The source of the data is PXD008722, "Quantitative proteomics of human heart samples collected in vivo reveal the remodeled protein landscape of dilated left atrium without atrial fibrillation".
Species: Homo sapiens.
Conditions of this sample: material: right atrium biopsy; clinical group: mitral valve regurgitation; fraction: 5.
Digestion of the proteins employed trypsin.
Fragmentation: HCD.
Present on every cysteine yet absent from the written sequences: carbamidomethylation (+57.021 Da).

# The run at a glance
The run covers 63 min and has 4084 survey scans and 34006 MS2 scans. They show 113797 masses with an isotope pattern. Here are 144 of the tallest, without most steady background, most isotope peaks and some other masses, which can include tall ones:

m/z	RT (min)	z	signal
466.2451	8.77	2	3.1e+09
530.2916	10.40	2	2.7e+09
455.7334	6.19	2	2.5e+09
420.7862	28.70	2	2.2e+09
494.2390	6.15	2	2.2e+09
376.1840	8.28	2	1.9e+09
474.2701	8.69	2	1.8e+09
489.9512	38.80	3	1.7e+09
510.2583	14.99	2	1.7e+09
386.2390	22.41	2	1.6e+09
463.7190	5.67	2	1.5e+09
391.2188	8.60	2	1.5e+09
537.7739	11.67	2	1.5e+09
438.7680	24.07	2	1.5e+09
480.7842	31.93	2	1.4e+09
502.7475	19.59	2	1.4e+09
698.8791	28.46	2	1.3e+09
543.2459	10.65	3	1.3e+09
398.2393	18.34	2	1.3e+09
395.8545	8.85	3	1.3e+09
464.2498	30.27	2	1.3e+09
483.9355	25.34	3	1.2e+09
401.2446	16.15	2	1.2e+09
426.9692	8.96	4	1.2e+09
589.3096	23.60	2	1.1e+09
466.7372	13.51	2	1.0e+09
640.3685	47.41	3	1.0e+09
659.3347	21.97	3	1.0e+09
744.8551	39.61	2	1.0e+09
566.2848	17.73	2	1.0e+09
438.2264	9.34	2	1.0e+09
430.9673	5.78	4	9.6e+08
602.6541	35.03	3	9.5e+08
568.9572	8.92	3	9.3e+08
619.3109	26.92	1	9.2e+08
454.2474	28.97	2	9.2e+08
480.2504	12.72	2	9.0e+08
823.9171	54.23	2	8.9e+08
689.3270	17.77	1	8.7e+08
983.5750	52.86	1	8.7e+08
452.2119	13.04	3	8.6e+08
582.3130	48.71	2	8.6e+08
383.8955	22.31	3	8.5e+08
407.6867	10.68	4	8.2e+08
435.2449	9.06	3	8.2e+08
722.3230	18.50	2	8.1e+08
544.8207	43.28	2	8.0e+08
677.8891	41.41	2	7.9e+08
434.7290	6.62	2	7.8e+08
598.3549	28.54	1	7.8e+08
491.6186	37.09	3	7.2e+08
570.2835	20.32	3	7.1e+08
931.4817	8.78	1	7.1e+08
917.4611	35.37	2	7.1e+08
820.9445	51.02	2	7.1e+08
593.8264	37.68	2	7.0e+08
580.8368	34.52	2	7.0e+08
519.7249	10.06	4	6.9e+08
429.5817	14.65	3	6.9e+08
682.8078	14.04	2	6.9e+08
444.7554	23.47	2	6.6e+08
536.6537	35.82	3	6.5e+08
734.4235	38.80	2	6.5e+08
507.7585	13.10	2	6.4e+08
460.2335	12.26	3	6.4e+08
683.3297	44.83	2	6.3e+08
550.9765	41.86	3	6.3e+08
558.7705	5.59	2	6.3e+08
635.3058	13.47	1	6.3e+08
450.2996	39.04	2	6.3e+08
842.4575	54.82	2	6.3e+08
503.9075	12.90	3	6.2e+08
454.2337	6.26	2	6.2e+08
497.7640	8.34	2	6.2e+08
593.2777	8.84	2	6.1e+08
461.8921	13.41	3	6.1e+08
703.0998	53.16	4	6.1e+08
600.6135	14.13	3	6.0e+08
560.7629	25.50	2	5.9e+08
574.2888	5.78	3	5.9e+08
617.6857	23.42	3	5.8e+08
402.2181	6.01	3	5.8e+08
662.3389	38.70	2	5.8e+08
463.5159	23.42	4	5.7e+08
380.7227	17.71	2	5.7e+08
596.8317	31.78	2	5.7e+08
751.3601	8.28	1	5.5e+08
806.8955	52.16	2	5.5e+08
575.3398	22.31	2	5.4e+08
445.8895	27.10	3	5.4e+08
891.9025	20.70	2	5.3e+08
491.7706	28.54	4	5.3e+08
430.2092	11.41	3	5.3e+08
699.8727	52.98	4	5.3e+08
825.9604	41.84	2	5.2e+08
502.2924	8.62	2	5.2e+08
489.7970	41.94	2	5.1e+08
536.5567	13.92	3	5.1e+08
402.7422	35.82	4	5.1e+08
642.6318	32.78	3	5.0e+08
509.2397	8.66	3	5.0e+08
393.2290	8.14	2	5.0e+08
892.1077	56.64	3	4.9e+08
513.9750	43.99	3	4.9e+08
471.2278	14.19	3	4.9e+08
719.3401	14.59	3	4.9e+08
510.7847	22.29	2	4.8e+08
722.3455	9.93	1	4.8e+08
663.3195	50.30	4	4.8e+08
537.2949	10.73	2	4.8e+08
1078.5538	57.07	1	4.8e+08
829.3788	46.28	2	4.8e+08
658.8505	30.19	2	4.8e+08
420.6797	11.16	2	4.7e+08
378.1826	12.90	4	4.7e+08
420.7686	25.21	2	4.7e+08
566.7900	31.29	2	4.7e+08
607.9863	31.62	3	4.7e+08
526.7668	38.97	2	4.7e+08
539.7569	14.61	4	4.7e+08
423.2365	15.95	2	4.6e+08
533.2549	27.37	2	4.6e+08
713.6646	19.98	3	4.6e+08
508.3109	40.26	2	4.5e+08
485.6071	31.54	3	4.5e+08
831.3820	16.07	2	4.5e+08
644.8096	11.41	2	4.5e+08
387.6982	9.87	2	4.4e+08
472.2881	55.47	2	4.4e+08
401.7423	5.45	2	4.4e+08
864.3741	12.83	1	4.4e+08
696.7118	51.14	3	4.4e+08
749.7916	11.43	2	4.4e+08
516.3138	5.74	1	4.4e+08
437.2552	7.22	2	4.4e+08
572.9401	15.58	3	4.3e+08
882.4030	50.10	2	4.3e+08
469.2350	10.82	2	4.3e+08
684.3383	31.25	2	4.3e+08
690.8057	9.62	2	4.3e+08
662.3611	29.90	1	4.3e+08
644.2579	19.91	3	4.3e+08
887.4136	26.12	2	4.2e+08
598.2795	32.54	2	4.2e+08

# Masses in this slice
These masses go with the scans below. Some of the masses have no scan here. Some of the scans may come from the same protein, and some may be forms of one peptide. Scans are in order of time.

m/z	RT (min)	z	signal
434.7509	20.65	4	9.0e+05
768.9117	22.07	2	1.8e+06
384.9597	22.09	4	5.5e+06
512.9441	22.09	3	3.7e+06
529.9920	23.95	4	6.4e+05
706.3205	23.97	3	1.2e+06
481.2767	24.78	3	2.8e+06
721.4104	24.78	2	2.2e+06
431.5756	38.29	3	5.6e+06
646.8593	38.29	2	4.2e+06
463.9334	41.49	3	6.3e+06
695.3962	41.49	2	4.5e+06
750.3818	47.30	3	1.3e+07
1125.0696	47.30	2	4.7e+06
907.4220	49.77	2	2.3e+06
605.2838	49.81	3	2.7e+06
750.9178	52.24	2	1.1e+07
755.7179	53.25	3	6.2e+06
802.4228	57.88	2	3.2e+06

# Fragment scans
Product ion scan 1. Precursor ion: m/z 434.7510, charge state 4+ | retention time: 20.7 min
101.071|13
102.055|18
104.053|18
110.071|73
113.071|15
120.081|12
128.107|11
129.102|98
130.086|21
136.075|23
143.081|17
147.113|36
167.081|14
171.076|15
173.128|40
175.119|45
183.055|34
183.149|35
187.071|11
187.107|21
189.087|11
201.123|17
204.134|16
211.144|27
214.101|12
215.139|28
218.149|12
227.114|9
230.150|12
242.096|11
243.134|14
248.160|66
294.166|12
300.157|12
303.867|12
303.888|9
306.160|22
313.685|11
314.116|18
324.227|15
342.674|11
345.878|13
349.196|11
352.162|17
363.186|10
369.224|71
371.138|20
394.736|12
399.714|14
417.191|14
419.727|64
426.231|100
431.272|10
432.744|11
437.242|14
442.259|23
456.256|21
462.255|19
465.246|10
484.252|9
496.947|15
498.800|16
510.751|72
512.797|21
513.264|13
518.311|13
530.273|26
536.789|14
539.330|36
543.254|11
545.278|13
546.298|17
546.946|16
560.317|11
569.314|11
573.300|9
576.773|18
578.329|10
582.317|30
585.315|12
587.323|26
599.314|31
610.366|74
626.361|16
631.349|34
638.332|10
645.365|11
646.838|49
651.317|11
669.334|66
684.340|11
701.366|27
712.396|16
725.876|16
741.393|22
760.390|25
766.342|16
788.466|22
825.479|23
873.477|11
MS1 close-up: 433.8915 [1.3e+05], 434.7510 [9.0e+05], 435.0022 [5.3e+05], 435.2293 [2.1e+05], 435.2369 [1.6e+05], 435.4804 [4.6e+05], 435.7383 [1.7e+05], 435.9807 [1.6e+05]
First choice: SRKQSNPLLIHVDTK
Est. probability: 99%
Protein: Prolyl endopeptidase (PREP, P48147)
Peak labels: y1-H2O (129.102); imm H (110.071); y2 (248.160); y1 (147.113); y5 (599.314); b6 (701.366); b5 (587.323); y7 (825.479); y1-NH3 (130.086); b9++ (512.797); b8++ (456.256); y4 (462.255); HVD internal (352.162); y6 (712.396); b13+++ (496.947); PLL internal (324.227); b7++ (399.714); y9++ (518.311); y9+++ (345.878); imm Q (101.071); y2-H2O (230.150); y5++ (300.157); b5++ (294.166); b5-H2O (569.314); b6-NH3++ (342.674); b6-NH3 (684.340); y3 (363.186); IHVD internal (465.246); b2-NH3 (227.114)

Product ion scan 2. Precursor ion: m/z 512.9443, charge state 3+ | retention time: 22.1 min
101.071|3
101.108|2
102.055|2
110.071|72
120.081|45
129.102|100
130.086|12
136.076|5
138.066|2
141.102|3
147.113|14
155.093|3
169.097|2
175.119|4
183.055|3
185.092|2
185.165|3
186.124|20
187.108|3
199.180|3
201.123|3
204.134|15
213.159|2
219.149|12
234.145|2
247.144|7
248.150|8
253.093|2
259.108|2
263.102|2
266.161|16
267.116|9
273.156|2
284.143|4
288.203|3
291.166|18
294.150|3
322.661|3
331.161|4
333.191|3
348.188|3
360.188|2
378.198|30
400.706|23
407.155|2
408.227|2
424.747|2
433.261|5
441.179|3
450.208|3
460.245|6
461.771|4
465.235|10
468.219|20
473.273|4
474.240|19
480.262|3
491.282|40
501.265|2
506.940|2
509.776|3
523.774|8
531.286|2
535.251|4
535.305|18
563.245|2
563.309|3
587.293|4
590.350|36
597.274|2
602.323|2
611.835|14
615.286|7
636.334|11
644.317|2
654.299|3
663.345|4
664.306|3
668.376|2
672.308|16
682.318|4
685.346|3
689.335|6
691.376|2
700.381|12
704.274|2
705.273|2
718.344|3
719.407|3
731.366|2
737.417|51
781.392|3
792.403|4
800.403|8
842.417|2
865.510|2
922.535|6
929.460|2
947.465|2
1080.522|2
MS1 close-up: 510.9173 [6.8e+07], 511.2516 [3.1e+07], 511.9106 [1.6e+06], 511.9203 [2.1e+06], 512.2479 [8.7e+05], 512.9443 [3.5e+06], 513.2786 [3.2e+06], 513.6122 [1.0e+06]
First choice: HKSDFGKFVLSSGK
Est. probability: 99%
Protein: Calreticulin (CALR, P27797)
Peak labels: y1-H2O (129.102); imm H (110.071); y7 (737.417); imm F (120.081); y5 (491.282); y6 (590.350); y4 (378.198); b7++ (400.706); y2-H2O (186.124); b4 (468.219); b8++ (474.240); y3 (291.166); y10++ (535.305); b2 (266.161); b6 (672.308); y2 (204.134); y1 (147.113); y1-NH3 (130.086); FV-CO internal (219.149); y13++ (700.381); y12++ (636.334); b8-H2O++ (465.235); b7 (800.403); b9++ (523.774); b2-H2O (248.150); b5 (615.286); FV internal (247.144); y9 (922.535); y8++ (433.261); y9++ (461.771); a5 (587.293); KSD internal (331.161); y5-H2O (473.273); LS internal (201.123); b6-H2O (654.299); y2-NH3 (187.108); b4-H2O (450.208); FGKF internal (480.262); FGK internal (333.191); VL-CO internal (185.165); y7-H2O (719.407); y4-H2O (360.188); VL internal (213.159); SDFG internal (407.155); y8-NH3++ (424.747); DF internal (263.102); y8 (865.510); imm K (101.108); y13-H2O++ (691.376); b8 (947.465); y3-H2O (273.156); b8-H2O (929.460); b5-H2O (597.274); a6 (644.317); prec-H2O+++ (506.940)

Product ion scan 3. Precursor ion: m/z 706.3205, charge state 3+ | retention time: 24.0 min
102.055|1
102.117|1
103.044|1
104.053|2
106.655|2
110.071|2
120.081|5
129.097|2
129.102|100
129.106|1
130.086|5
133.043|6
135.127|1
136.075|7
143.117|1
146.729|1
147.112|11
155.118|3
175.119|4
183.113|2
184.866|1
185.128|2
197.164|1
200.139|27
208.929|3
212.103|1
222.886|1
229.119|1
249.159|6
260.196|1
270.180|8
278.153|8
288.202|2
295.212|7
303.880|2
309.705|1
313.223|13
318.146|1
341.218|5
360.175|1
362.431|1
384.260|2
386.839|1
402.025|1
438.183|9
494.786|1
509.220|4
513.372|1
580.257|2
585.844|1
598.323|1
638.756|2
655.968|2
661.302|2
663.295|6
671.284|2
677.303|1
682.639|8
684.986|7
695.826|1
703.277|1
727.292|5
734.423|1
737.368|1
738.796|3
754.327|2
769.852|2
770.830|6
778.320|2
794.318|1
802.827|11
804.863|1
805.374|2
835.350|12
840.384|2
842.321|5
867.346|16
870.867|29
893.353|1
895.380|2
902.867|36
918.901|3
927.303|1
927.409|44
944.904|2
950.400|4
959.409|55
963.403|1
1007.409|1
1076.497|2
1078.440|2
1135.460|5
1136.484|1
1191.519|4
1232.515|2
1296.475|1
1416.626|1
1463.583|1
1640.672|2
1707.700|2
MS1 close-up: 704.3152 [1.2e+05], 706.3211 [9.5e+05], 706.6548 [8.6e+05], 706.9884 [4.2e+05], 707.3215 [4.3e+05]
First choice: AKLAEQAERYDDM(+15.99)AACMK
Est. probability: 99%
Protein: 14-3-3 protein zeta/delta (YWHAZ, P63104)
Peak labels: y1-H2O (129.102); y16++ (959.409); y16-CH4SO++ (927.409); y15++ (902.867); y15-CH4SO++ (870.867); b2 (200.139); y14++ (867.346); b3 (313.223); y14-CH4SO++ (835.350); y1 (147.112); y13++ (802.827); y3 (438.183); y2 (278.153); y17+++ (682.639); imm Y (136.075); b3-H2O (295.212); prec-CH4SO+++ (684.986); y13-CH4SO++ (770.830); imm C(cam) (133.043); y6-CH4SO (663.295); y1-NH3 (130.086); y6 (727.292); y7 (842.321); y16-H2O++ (950.400); y4 (509.220); y12++ (738.796); b2-NH3 (183.113); y5 (580.257); b4 (384.260); b15++ (840.384); y11-CH4SO++ (671.284); y10++ (638.756); LA internal (185.128); y7-CH4SO (778.320); imm M (104.053); b12++ (695.826); b14++ (804.863); y8-CH4SO (893.353); y13-NH3++ (794.318); imm E (102.055); y11++ (703.277)

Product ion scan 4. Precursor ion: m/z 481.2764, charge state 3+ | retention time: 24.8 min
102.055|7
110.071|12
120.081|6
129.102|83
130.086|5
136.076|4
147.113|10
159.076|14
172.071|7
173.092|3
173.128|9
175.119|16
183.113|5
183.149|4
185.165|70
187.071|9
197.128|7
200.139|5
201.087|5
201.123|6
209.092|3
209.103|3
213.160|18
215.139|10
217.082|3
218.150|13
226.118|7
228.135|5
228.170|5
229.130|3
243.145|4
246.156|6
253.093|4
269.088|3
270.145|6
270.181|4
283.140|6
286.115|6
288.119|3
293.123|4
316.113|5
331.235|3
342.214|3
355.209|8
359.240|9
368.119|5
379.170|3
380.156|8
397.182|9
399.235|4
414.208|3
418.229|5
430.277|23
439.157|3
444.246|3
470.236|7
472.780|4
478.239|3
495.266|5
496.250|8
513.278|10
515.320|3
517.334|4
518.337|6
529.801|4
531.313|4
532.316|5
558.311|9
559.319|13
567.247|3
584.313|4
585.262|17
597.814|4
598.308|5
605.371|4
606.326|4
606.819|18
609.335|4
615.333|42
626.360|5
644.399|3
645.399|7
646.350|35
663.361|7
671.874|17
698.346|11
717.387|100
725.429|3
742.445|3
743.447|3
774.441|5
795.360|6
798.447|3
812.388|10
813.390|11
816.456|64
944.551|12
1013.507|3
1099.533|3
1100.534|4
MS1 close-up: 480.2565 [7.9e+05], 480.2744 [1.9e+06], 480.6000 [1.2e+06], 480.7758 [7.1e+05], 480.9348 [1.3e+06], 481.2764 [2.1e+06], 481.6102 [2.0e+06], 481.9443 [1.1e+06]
First choice: VLNGNKVASEALAR
Est. probability: 99%
Protein: Inositol polyphosphate 1-phosphatase (INPP1, P49441)
Peak labels: y7 (717.387); a2 (185.165); y8 (816.456); y12++ (615.333); y6 (646.350); y4 (430.277); b2 (213.160); y12-NH3++ (606.819); y13++ (671.874); y1 (175.119); AS internal (159.076); y5 (559.319); y9 (944.551); y3 (359.240); y11++ (558.311); NG internal (172.071); y13-NH3++ (663.361); imm E (102.055); y2 (246.156); NGN internal (286.115); KV internal (228.170); LN internal (228.135); LN-CO internal (200.139); b6 (626.360); EA internal (201.087); y9++ (472.780); y10++ (529.801); GNKV internal (399.235); y12-H2O++ (606.326); NK internal (243.145); b6-NH3 (609.335); NGNK internal (414.208); b7 (725.429); EA-CO internal (173.092); ASE internal (288.119); y3-NH3 (342.214); y8-H2O (798.447); y2-NH3 (229.130); SE internal (217.082)

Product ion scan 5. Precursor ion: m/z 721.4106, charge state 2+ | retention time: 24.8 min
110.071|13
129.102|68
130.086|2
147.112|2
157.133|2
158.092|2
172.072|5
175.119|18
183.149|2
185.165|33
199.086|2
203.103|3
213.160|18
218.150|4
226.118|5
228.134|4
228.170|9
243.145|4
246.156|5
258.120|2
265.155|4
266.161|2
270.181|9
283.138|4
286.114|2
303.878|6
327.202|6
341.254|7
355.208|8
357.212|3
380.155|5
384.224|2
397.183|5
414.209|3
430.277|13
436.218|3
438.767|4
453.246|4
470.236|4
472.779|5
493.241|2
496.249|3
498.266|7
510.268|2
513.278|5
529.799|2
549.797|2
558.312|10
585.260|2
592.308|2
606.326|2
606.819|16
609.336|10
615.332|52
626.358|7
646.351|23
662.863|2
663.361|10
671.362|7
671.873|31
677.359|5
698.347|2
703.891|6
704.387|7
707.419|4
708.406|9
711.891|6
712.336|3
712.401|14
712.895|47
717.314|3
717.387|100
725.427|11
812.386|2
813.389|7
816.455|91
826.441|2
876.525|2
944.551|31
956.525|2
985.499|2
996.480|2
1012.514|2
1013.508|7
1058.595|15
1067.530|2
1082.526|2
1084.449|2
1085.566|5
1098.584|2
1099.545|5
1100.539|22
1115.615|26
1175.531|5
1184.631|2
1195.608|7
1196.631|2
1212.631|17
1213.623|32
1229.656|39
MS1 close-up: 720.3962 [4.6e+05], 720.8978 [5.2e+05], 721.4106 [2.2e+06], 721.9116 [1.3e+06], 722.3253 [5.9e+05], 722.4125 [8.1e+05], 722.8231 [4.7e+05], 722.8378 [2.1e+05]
Same neutral mass as scan 4, in a different charge state and at about the same time. Recurring here: that scan's y7, y8, y9, y9++, y10++, y11++, y12++ and y13++.
First choice: VLNGNKVASEALAR
Est. probability: 99%
Protein: Inositol polyphosphate 1-phosphatase (INPP1, P49441)
Peak labels: y7 (717.387); y8 (816.455); y12++ (615.332); prec-NH3++ (712.895); y12 (1229.656); a2 (185.165); y9 (944.551); y13++ (671.873); y11 (1115.615); y6 (646.351); b2 (213.160); y1 (175.119); y12-NH3 (1212.631); y12-NH3++ (606.819); y10 (1058.595); prec-H2O++ (712.401); y4 (430.277); b7 (725.427); y13-NH3++ (663.361); y11++ (558.312); b6-NH3 (609.336); KV internal (228.170); b7-NH3 (708.406); b6 (626.358); b5 (498.266); b3 (327.202); y9++ (472.779); y2 (246.156); NG internal (172.072); NK internal (243.145); LN internal (228.134); b7-H2O (707.419); NGNK internal (414.209); y11-NH3++ (549.797); y11-NH3 (1098.584); NGN internal (286.114); y13-H2O++ (662.863); y12-H2O++ (606.326); y10++ (529.799); b4 (384.224); y1-NH3 (158.092)

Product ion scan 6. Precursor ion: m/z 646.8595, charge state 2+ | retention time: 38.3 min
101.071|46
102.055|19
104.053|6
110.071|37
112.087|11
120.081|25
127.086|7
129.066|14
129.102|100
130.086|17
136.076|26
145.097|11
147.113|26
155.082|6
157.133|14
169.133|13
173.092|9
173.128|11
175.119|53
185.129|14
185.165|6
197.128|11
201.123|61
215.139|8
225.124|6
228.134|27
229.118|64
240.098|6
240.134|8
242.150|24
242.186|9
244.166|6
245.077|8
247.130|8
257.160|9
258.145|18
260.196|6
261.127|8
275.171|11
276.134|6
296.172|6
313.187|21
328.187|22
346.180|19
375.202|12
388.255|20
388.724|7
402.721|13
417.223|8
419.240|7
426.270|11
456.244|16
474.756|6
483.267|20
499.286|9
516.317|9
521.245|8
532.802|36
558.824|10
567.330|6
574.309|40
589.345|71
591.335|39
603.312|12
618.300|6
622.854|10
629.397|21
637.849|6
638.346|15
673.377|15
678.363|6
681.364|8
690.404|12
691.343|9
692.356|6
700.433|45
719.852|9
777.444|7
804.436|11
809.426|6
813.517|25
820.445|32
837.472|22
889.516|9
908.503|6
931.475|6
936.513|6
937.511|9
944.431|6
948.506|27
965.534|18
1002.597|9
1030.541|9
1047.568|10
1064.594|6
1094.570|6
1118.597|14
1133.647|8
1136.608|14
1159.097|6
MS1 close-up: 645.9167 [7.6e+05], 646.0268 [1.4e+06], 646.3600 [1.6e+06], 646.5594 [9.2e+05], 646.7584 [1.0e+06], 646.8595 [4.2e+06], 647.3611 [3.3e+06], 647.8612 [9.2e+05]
First choice: DIVQFVPYRR
Est. probability: 99%
Protein: Copine-1 (CPNE1, Q99829)
Peak labels: y9++ (589.345); b2 (229.118); a2 (201.123); y1 (175.119); imm Q (101.071); y4-NH3 (574.309); y4 (591.335); y8++ (532.802); y6-NH3 (820.445); VQ internal (228.134); y7-NH3 (948.506); imm Y (136.076); imm F (120.081); y6 (837.472); b3 (328.187); y7++ (483.267); y7 (965.534); b4 (456.244); y5-NH3 (673.377); prec-NH3++ (638.346); b9 (1118.597); VP-CO internal (169.133); y5 (690.404); VQF internal (375.202); b5 (603.312); VP internal (197.128); imm R-NH3 (112.087); y8-NH3 (1047.568); PYR internal (417.223); y6++ (419.240); y7-NH3++ (474.756); y8 (1064.594); QF internal (276.134); prec-H2O++ (637.849)

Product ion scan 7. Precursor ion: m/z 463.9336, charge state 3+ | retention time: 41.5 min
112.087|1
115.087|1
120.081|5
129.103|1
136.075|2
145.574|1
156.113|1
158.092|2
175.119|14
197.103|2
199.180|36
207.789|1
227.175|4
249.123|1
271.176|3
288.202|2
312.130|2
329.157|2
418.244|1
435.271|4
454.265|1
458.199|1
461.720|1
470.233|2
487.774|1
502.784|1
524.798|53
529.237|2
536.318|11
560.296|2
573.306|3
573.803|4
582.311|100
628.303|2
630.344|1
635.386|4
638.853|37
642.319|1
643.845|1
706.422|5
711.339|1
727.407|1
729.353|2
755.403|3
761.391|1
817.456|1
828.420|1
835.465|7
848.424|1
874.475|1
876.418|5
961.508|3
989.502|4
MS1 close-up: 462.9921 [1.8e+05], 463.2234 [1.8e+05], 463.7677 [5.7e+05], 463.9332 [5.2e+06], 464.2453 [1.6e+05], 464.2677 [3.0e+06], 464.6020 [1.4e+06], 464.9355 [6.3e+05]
First choice: LIDGREAVTFLR
Est. probability: 99%
Protein: Dihydrolipoyllysine-residue succinyltransferase component of 2-oxoglutarate dehydrogenase complex, mitochondrial (DLST, P36957)
Peak labels: y10++ (582.311); y9++ (524.798); y11++ (638.853); a2 (199.180); y1 (175.119); y4 (536.318); y7 (835.465); imm F (120.081); y6 (706.422); y3 (435.271); b2 (227.175); y5 (635.386); y10-NH3++ (573.803); y10-H2O++ (573.306); b7 (755.403); y2-NH3 (271.176); y2 (288.202); y1-NH3 (158.092); DGR internal (329.157); y11-NH3++ (630.344); y8-NH3++ (487.774); y7-H2O (817.456); TF internal (249.123); DGRE internal (458.199); imm R-NH3 (112.087); a7 (727.407)

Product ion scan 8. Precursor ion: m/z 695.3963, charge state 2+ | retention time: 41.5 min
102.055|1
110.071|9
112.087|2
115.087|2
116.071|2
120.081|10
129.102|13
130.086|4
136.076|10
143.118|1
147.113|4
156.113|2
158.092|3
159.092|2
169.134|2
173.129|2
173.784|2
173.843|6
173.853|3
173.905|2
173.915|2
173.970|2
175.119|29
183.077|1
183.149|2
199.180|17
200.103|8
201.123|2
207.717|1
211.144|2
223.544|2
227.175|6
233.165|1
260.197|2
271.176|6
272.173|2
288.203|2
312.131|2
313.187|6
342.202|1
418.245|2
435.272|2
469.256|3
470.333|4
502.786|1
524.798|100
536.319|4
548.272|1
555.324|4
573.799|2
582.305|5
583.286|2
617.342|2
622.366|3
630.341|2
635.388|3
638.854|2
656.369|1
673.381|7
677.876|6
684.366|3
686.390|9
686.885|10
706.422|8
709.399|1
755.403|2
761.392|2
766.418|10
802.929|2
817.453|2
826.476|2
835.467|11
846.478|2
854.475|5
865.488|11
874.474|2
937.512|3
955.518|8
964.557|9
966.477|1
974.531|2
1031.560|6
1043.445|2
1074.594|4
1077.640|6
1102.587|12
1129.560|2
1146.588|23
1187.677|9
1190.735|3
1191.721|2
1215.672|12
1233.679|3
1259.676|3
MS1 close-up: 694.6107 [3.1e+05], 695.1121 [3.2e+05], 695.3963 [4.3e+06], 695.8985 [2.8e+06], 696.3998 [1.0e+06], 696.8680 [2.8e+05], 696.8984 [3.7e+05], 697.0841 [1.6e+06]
Same neutral mass as scan 7, in a different charge state and at about the same time. The peaks in common include that scan's y2, y3, y4, y5, y6, y7, y9++ and y11++.
First choice: LIDGREAVTFLR
Est. probability: 99%
Protein: Dihydrolipoyllysine-residue succinyltransferase component of 2-oxoglutarate dehydrogenase complex, mitochondrial (DLST, P36957)
Peak labels: y9++ (524.798); y1 (175.119); y10-NH3 (1146.588); a2 (199.180); b10 (1102.587); b11 (1215.672); y7 (835.467); prec-NH3++ (686.885); imm F (120.081); a11 (1187.677); prec-H2O++ (686.390); b9 (955.518); y6 (706.422); b2 (227.175); y2-NH3 (271.176); y9-NH3 (1031.560); b8 (854.475); y4 (536.319); a10 (1074.594); b5 (555.324); y11-NH3 (1259.676); b9-H2O (937.512); b9-H2O++ (469.256); y1-NH3 (158.092); y5 (635.388); b6 (684.366); imm R-NH3 (112.087); y3 (435.272); y11++ (638.854); VT-CO internal (173.129); a8 (826.476); VT internal (201.123); b7 (755.403); y10-NH3++ (573.799); y2 (288.203); y11-NH3++ (630.341); y7-H2O (817.453); b3 (342.202); a6 (656.369); imm E (102.055)

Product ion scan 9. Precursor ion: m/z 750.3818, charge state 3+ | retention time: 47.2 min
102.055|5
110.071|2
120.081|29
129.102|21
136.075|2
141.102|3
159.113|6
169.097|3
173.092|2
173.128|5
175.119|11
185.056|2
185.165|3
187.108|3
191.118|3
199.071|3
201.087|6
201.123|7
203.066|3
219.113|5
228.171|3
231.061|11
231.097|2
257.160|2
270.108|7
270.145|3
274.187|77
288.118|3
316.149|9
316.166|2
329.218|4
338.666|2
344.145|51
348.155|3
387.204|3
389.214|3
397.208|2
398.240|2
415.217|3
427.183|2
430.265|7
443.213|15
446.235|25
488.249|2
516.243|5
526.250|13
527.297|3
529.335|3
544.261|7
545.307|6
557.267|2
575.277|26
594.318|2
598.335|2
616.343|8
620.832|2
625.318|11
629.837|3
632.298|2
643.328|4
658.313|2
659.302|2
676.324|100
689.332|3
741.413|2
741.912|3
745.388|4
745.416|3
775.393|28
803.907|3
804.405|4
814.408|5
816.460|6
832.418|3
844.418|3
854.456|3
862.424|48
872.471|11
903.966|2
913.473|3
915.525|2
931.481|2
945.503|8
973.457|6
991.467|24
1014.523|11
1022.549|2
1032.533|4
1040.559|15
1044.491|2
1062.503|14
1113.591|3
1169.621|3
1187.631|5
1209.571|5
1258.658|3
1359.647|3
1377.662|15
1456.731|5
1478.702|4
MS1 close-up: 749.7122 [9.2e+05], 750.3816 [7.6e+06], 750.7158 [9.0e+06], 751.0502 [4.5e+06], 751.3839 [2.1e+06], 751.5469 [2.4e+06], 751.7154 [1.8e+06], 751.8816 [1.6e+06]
First choice: DDLVTVKTPAFAESVTEGDVR
Est. probability: 99%
Protein: Dihydrolipoyllysine-residue succinyltransferase component of 2-oxoglutarate dehydrogenase complex, mitochondrial (DLST, P36957)
Peak labels: y6 (676.324); y2 (274.187); b3 (344.145); y8 (862.424); imm F (120.081); y7 (775.393); y5 (575.277); y4 (446.235); y9 (991.467); y13 (1377.662); b10 (1040.559); b4 (443.213); y10 (1062.503); b5-H2O (526.250); b6-H2O (625.318); b2 (231.061); y1 (175.119); b8 (872.471); a3 (316.149); b5 (544.261); AES-H2O internal (270.108); VT internal (201.123); TVKT internal (430.265); AE internal (201.087); SV-CO internal (159.113); y9-H2O (973.457); b14-H2O (1456.731); PAFAE internal (516.243); b11 (1187.631); VT-CO internal (173.128); y11 (1209.571); AF internal (219.113); imm E (102.055); y15++ isotope (804.405); y14 (1478.702); b6 (643.328); TVK internal (329.218); PA internal (169.097); y3 (389.214); b8-H2O (854.456); y15++ (803.907); SV internal (187.108); AES internal (288.118); PAFA internal (387.204); a4 (415.217); y13-H2O (1359.647); TPA internal (270.145); b12++ (629.837); b12 (1258.658); y13++ (689.332); b11-H2O (1169.621); y8-H2O (844.418); VK internal (228.171); FAE internal (348.155); AF-CO internal (191.118); PA-CO internal (141.102); a2 (203.066); y2-NH3 (257.160); y17++ (903.966); y6-NH3 (659.302); AE-CO internal (173.092); KTPA internal (398.240); y12-NH3++ (632.298); y6-H2O (658.313); y6++ (338.666); b12-H2O++ (620.832); y5-H2O (557.267); b11++ (594.318); b10-H2O (1022.549); TE internal (231.097); y10-H2O (1044.491); PAF internal (316.166)

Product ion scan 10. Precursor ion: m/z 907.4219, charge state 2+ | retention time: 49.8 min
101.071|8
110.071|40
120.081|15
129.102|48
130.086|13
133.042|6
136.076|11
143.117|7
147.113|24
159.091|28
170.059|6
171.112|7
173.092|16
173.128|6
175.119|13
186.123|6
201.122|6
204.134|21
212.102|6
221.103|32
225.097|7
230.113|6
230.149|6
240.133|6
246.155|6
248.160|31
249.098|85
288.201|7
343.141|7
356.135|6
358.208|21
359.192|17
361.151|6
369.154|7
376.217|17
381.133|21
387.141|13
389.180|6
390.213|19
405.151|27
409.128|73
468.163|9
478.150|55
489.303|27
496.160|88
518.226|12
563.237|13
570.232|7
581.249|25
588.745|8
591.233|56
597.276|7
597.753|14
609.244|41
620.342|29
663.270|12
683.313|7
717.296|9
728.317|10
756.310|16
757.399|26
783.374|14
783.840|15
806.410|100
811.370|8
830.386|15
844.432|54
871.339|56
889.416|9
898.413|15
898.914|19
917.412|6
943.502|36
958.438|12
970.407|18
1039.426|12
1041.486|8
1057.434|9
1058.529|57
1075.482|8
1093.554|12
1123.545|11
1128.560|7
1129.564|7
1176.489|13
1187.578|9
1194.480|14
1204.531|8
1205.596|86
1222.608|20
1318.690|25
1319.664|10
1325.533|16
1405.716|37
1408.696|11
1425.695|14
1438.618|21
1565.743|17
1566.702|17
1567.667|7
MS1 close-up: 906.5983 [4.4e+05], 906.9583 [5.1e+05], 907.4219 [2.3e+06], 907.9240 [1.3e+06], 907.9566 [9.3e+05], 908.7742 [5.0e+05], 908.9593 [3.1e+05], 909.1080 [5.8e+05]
First choice: (-17.03)-QHCSLFDVSHMLQTK
Est. probability: 99%
Protein: Aminomethyltransferase, mitochondrial (AMT, P48728)
Peak labels: b4 (496.160); y10 (1205.596); b2 (249.098); b3 (409.128); y9 (1058.529); b7 (871.339); b5-H2O (591.233); b4-H2O (478.150); y7 (844.432); y1-H2O (129.102); b5 (609.244); imm H (110.071); y12 (1405.716); y8 (943.502); a2 (221.103); y2 (248.160); y5 (620.342); y4 (489.303); y6 (757.399); a5 (581.249); y11 (1318.690); y1 (147.113); a3 (381.133); b12 (1438.618); y3-H2O (358.208); prec-NH3++ (898.914); b8 (970.407); y3-NH3 (359.192); y13 (1565.743); y3 (376.217); b11 (1325.533); b6 (756.310); prec-H2O++ (898.413); b13++ (783.840); imm F (120.081); b10++ (597.753); y13++ (783.374); b10-H2O (1176.489); y1-NH3 (130.086); b11++ (663.270); b9-H2O (1039.426); a6 (728.317); b9 (1057.434); a4 (468.163); y10-H2O (1187.578); imm Q (101.071); b10-H2O++ (588.745); SH internal (225.097); CSL-H2O internal (343.141); CSL internal (361.151); SL internal (201.122); y2-H2O (230.149); imm C(cam) (133.042); SHM internal (356.135); QT internal (230.113); QT-H2O internal (212.102); SL-CO internal (173.128)

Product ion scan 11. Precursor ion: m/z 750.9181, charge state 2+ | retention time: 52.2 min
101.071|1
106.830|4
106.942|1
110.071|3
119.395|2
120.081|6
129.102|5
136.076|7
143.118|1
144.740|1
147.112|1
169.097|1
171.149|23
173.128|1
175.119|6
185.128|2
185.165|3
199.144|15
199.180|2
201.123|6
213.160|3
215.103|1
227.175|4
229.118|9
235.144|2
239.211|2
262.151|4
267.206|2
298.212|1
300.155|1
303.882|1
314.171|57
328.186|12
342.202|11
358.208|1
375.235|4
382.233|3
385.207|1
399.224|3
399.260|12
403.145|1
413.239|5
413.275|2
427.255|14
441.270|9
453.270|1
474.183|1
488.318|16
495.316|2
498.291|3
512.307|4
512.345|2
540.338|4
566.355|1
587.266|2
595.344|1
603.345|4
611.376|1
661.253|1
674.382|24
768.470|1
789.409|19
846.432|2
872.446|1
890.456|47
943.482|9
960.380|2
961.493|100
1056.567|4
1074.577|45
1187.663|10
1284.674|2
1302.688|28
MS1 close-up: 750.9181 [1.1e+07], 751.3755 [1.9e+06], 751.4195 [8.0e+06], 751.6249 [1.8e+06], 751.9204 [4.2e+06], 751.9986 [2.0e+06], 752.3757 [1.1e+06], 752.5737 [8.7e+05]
First choice: VVDLLATDADIISR
Est. probability: 99%
Protein: Adenylosuccinate synthetase isozyme 1 (ADSS1, Q8N142)
Peak labels: y9 (961.493); b3 (314.171); y8 (890.456); y10 (1074.577); y12 (1302.688); y6 (674.382); a2 (171.149); y7 (789.409); y4 (488.318); b2 (199.144); b4 (427.255); a4 (399.260); VDL internal (328.186); DLL internal (342.202); y11 (1187.663); y9-H2O (943.482); VDLL internal (441.270); DL internal (229.118); IS internal (201.123); y1 (175.119); DLLA internal (413.239); y5 (603.345); y2 (262.151); LL internal (227.175); y10-H2O (1056.567); b5 (540.338); y3 (375.235); LL-CO internal (199.180); a5 (512.345); y12-H2O (1284.674); LA internal (185.128); LLA internal (298.212); TDAD internal (403.145); y8-H2O (872.446); VD internal (215.103); y3-NH3 (358.208); IS-CO internal (173.128); ADI internal (300.155); b6 (611.376)

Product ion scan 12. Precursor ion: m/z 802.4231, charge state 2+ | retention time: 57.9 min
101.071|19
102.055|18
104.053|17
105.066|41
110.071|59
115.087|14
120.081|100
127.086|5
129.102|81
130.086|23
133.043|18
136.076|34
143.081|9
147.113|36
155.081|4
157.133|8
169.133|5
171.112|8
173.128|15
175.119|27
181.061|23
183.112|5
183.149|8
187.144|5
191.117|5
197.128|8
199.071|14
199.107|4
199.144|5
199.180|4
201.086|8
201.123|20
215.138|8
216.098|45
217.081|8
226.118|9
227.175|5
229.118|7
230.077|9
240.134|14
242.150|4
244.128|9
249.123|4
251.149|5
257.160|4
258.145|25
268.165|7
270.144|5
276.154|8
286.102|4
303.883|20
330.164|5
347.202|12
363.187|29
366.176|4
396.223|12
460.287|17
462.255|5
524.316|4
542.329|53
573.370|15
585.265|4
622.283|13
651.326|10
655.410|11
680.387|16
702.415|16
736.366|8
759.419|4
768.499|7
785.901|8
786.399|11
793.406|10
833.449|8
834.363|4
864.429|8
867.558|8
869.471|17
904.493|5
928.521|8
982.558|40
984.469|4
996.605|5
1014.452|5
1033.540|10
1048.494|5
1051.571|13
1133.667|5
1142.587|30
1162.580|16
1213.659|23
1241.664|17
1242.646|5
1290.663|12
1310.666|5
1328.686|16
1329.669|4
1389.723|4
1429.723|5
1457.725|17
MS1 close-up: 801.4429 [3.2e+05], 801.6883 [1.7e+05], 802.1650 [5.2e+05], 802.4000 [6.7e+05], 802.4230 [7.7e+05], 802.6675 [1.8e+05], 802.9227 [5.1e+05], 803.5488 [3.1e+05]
First choice: (+42.01)-SDILRELLCVSEK
Est. probability: 99%
Protein: Inositol polyphosphate 1-phosphatase (INPP1, P49441)
Peak labels: y1-H2O (129.102); b8 (982.558); y1 (147.113); b9 (1142.587); y3 (363.187); y2-H2O (258.145); a10 (1213.659); y1-NH3 (130.086); a1 (102.055); imm C(cam) (133.043); b12 (1457.725); b7 (869.471); b10 (1241.664); y11++ (680.387); b11 (1328.686); y5 (622.283); prec-H2O++ (793.406); y2 (276.154); a2 (217.081); b11-H2O (1310.666); a3 (330.164); y4 (462.255)

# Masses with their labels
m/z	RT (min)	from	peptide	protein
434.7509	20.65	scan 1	SRKQSNPLLIHVDTK	PREP
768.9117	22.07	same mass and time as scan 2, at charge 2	HKSDFGKFVLSSGK	CALR
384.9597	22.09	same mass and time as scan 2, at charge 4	HKSDFGKFVLSSGK	CALR
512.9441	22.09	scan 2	HKSDFGKFVLSSGK	CALR
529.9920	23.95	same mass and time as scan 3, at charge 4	AKLAEQAERYDDM(+15.99)AACMK	YWHAZ
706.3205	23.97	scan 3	AKLAEQAERYDDM(+15.99)AACMK	YWHAZ
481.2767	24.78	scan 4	VLNGNKVASEALAR	INPP1
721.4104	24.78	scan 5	VLNGNKVASEALAR	INPP1
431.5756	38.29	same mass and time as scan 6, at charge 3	DIVQFVPYRR	CPNE1
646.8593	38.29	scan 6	DIVQFVPYRR	CPNE1
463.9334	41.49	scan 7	LIDGREAVTFLR	DLST
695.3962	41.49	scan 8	LIDGREAVTFLR	DLST
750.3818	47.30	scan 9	DDLVTVKTPAFAESVTEGDVR	DLST
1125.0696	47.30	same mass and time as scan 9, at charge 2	DDLVTVKTPAFAESVTEGDVR	DLST
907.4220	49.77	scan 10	(-17.03)-QHCSLFDVSHMLQTK	AMT
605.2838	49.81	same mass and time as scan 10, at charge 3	(-17.03)-QHCSLFDVSHMLQTK	AMT
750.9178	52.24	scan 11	VVDLLATDADIISR	ADSS1
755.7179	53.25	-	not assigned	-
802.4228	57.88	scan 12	(+42.01)-SDILRELLCVSEK	INPP1

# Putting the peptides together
- Scans 4, 5 and 12: 2 peptides of Inositol polyphosphate 1-phosphatase (INPP1, P49441). These scans cover residues 2-14 and 110-123 of its 399 residues.
- Scans 7, 8 and 9: 2 peptides of Dihydrolipoyllysine-residue succinyltransferase component of 2-oxoglutarate dehydrogenase complex, mitochondrial (DLST, P36957). These scans cover residues 68-88 and 426-437 of its 453 residues.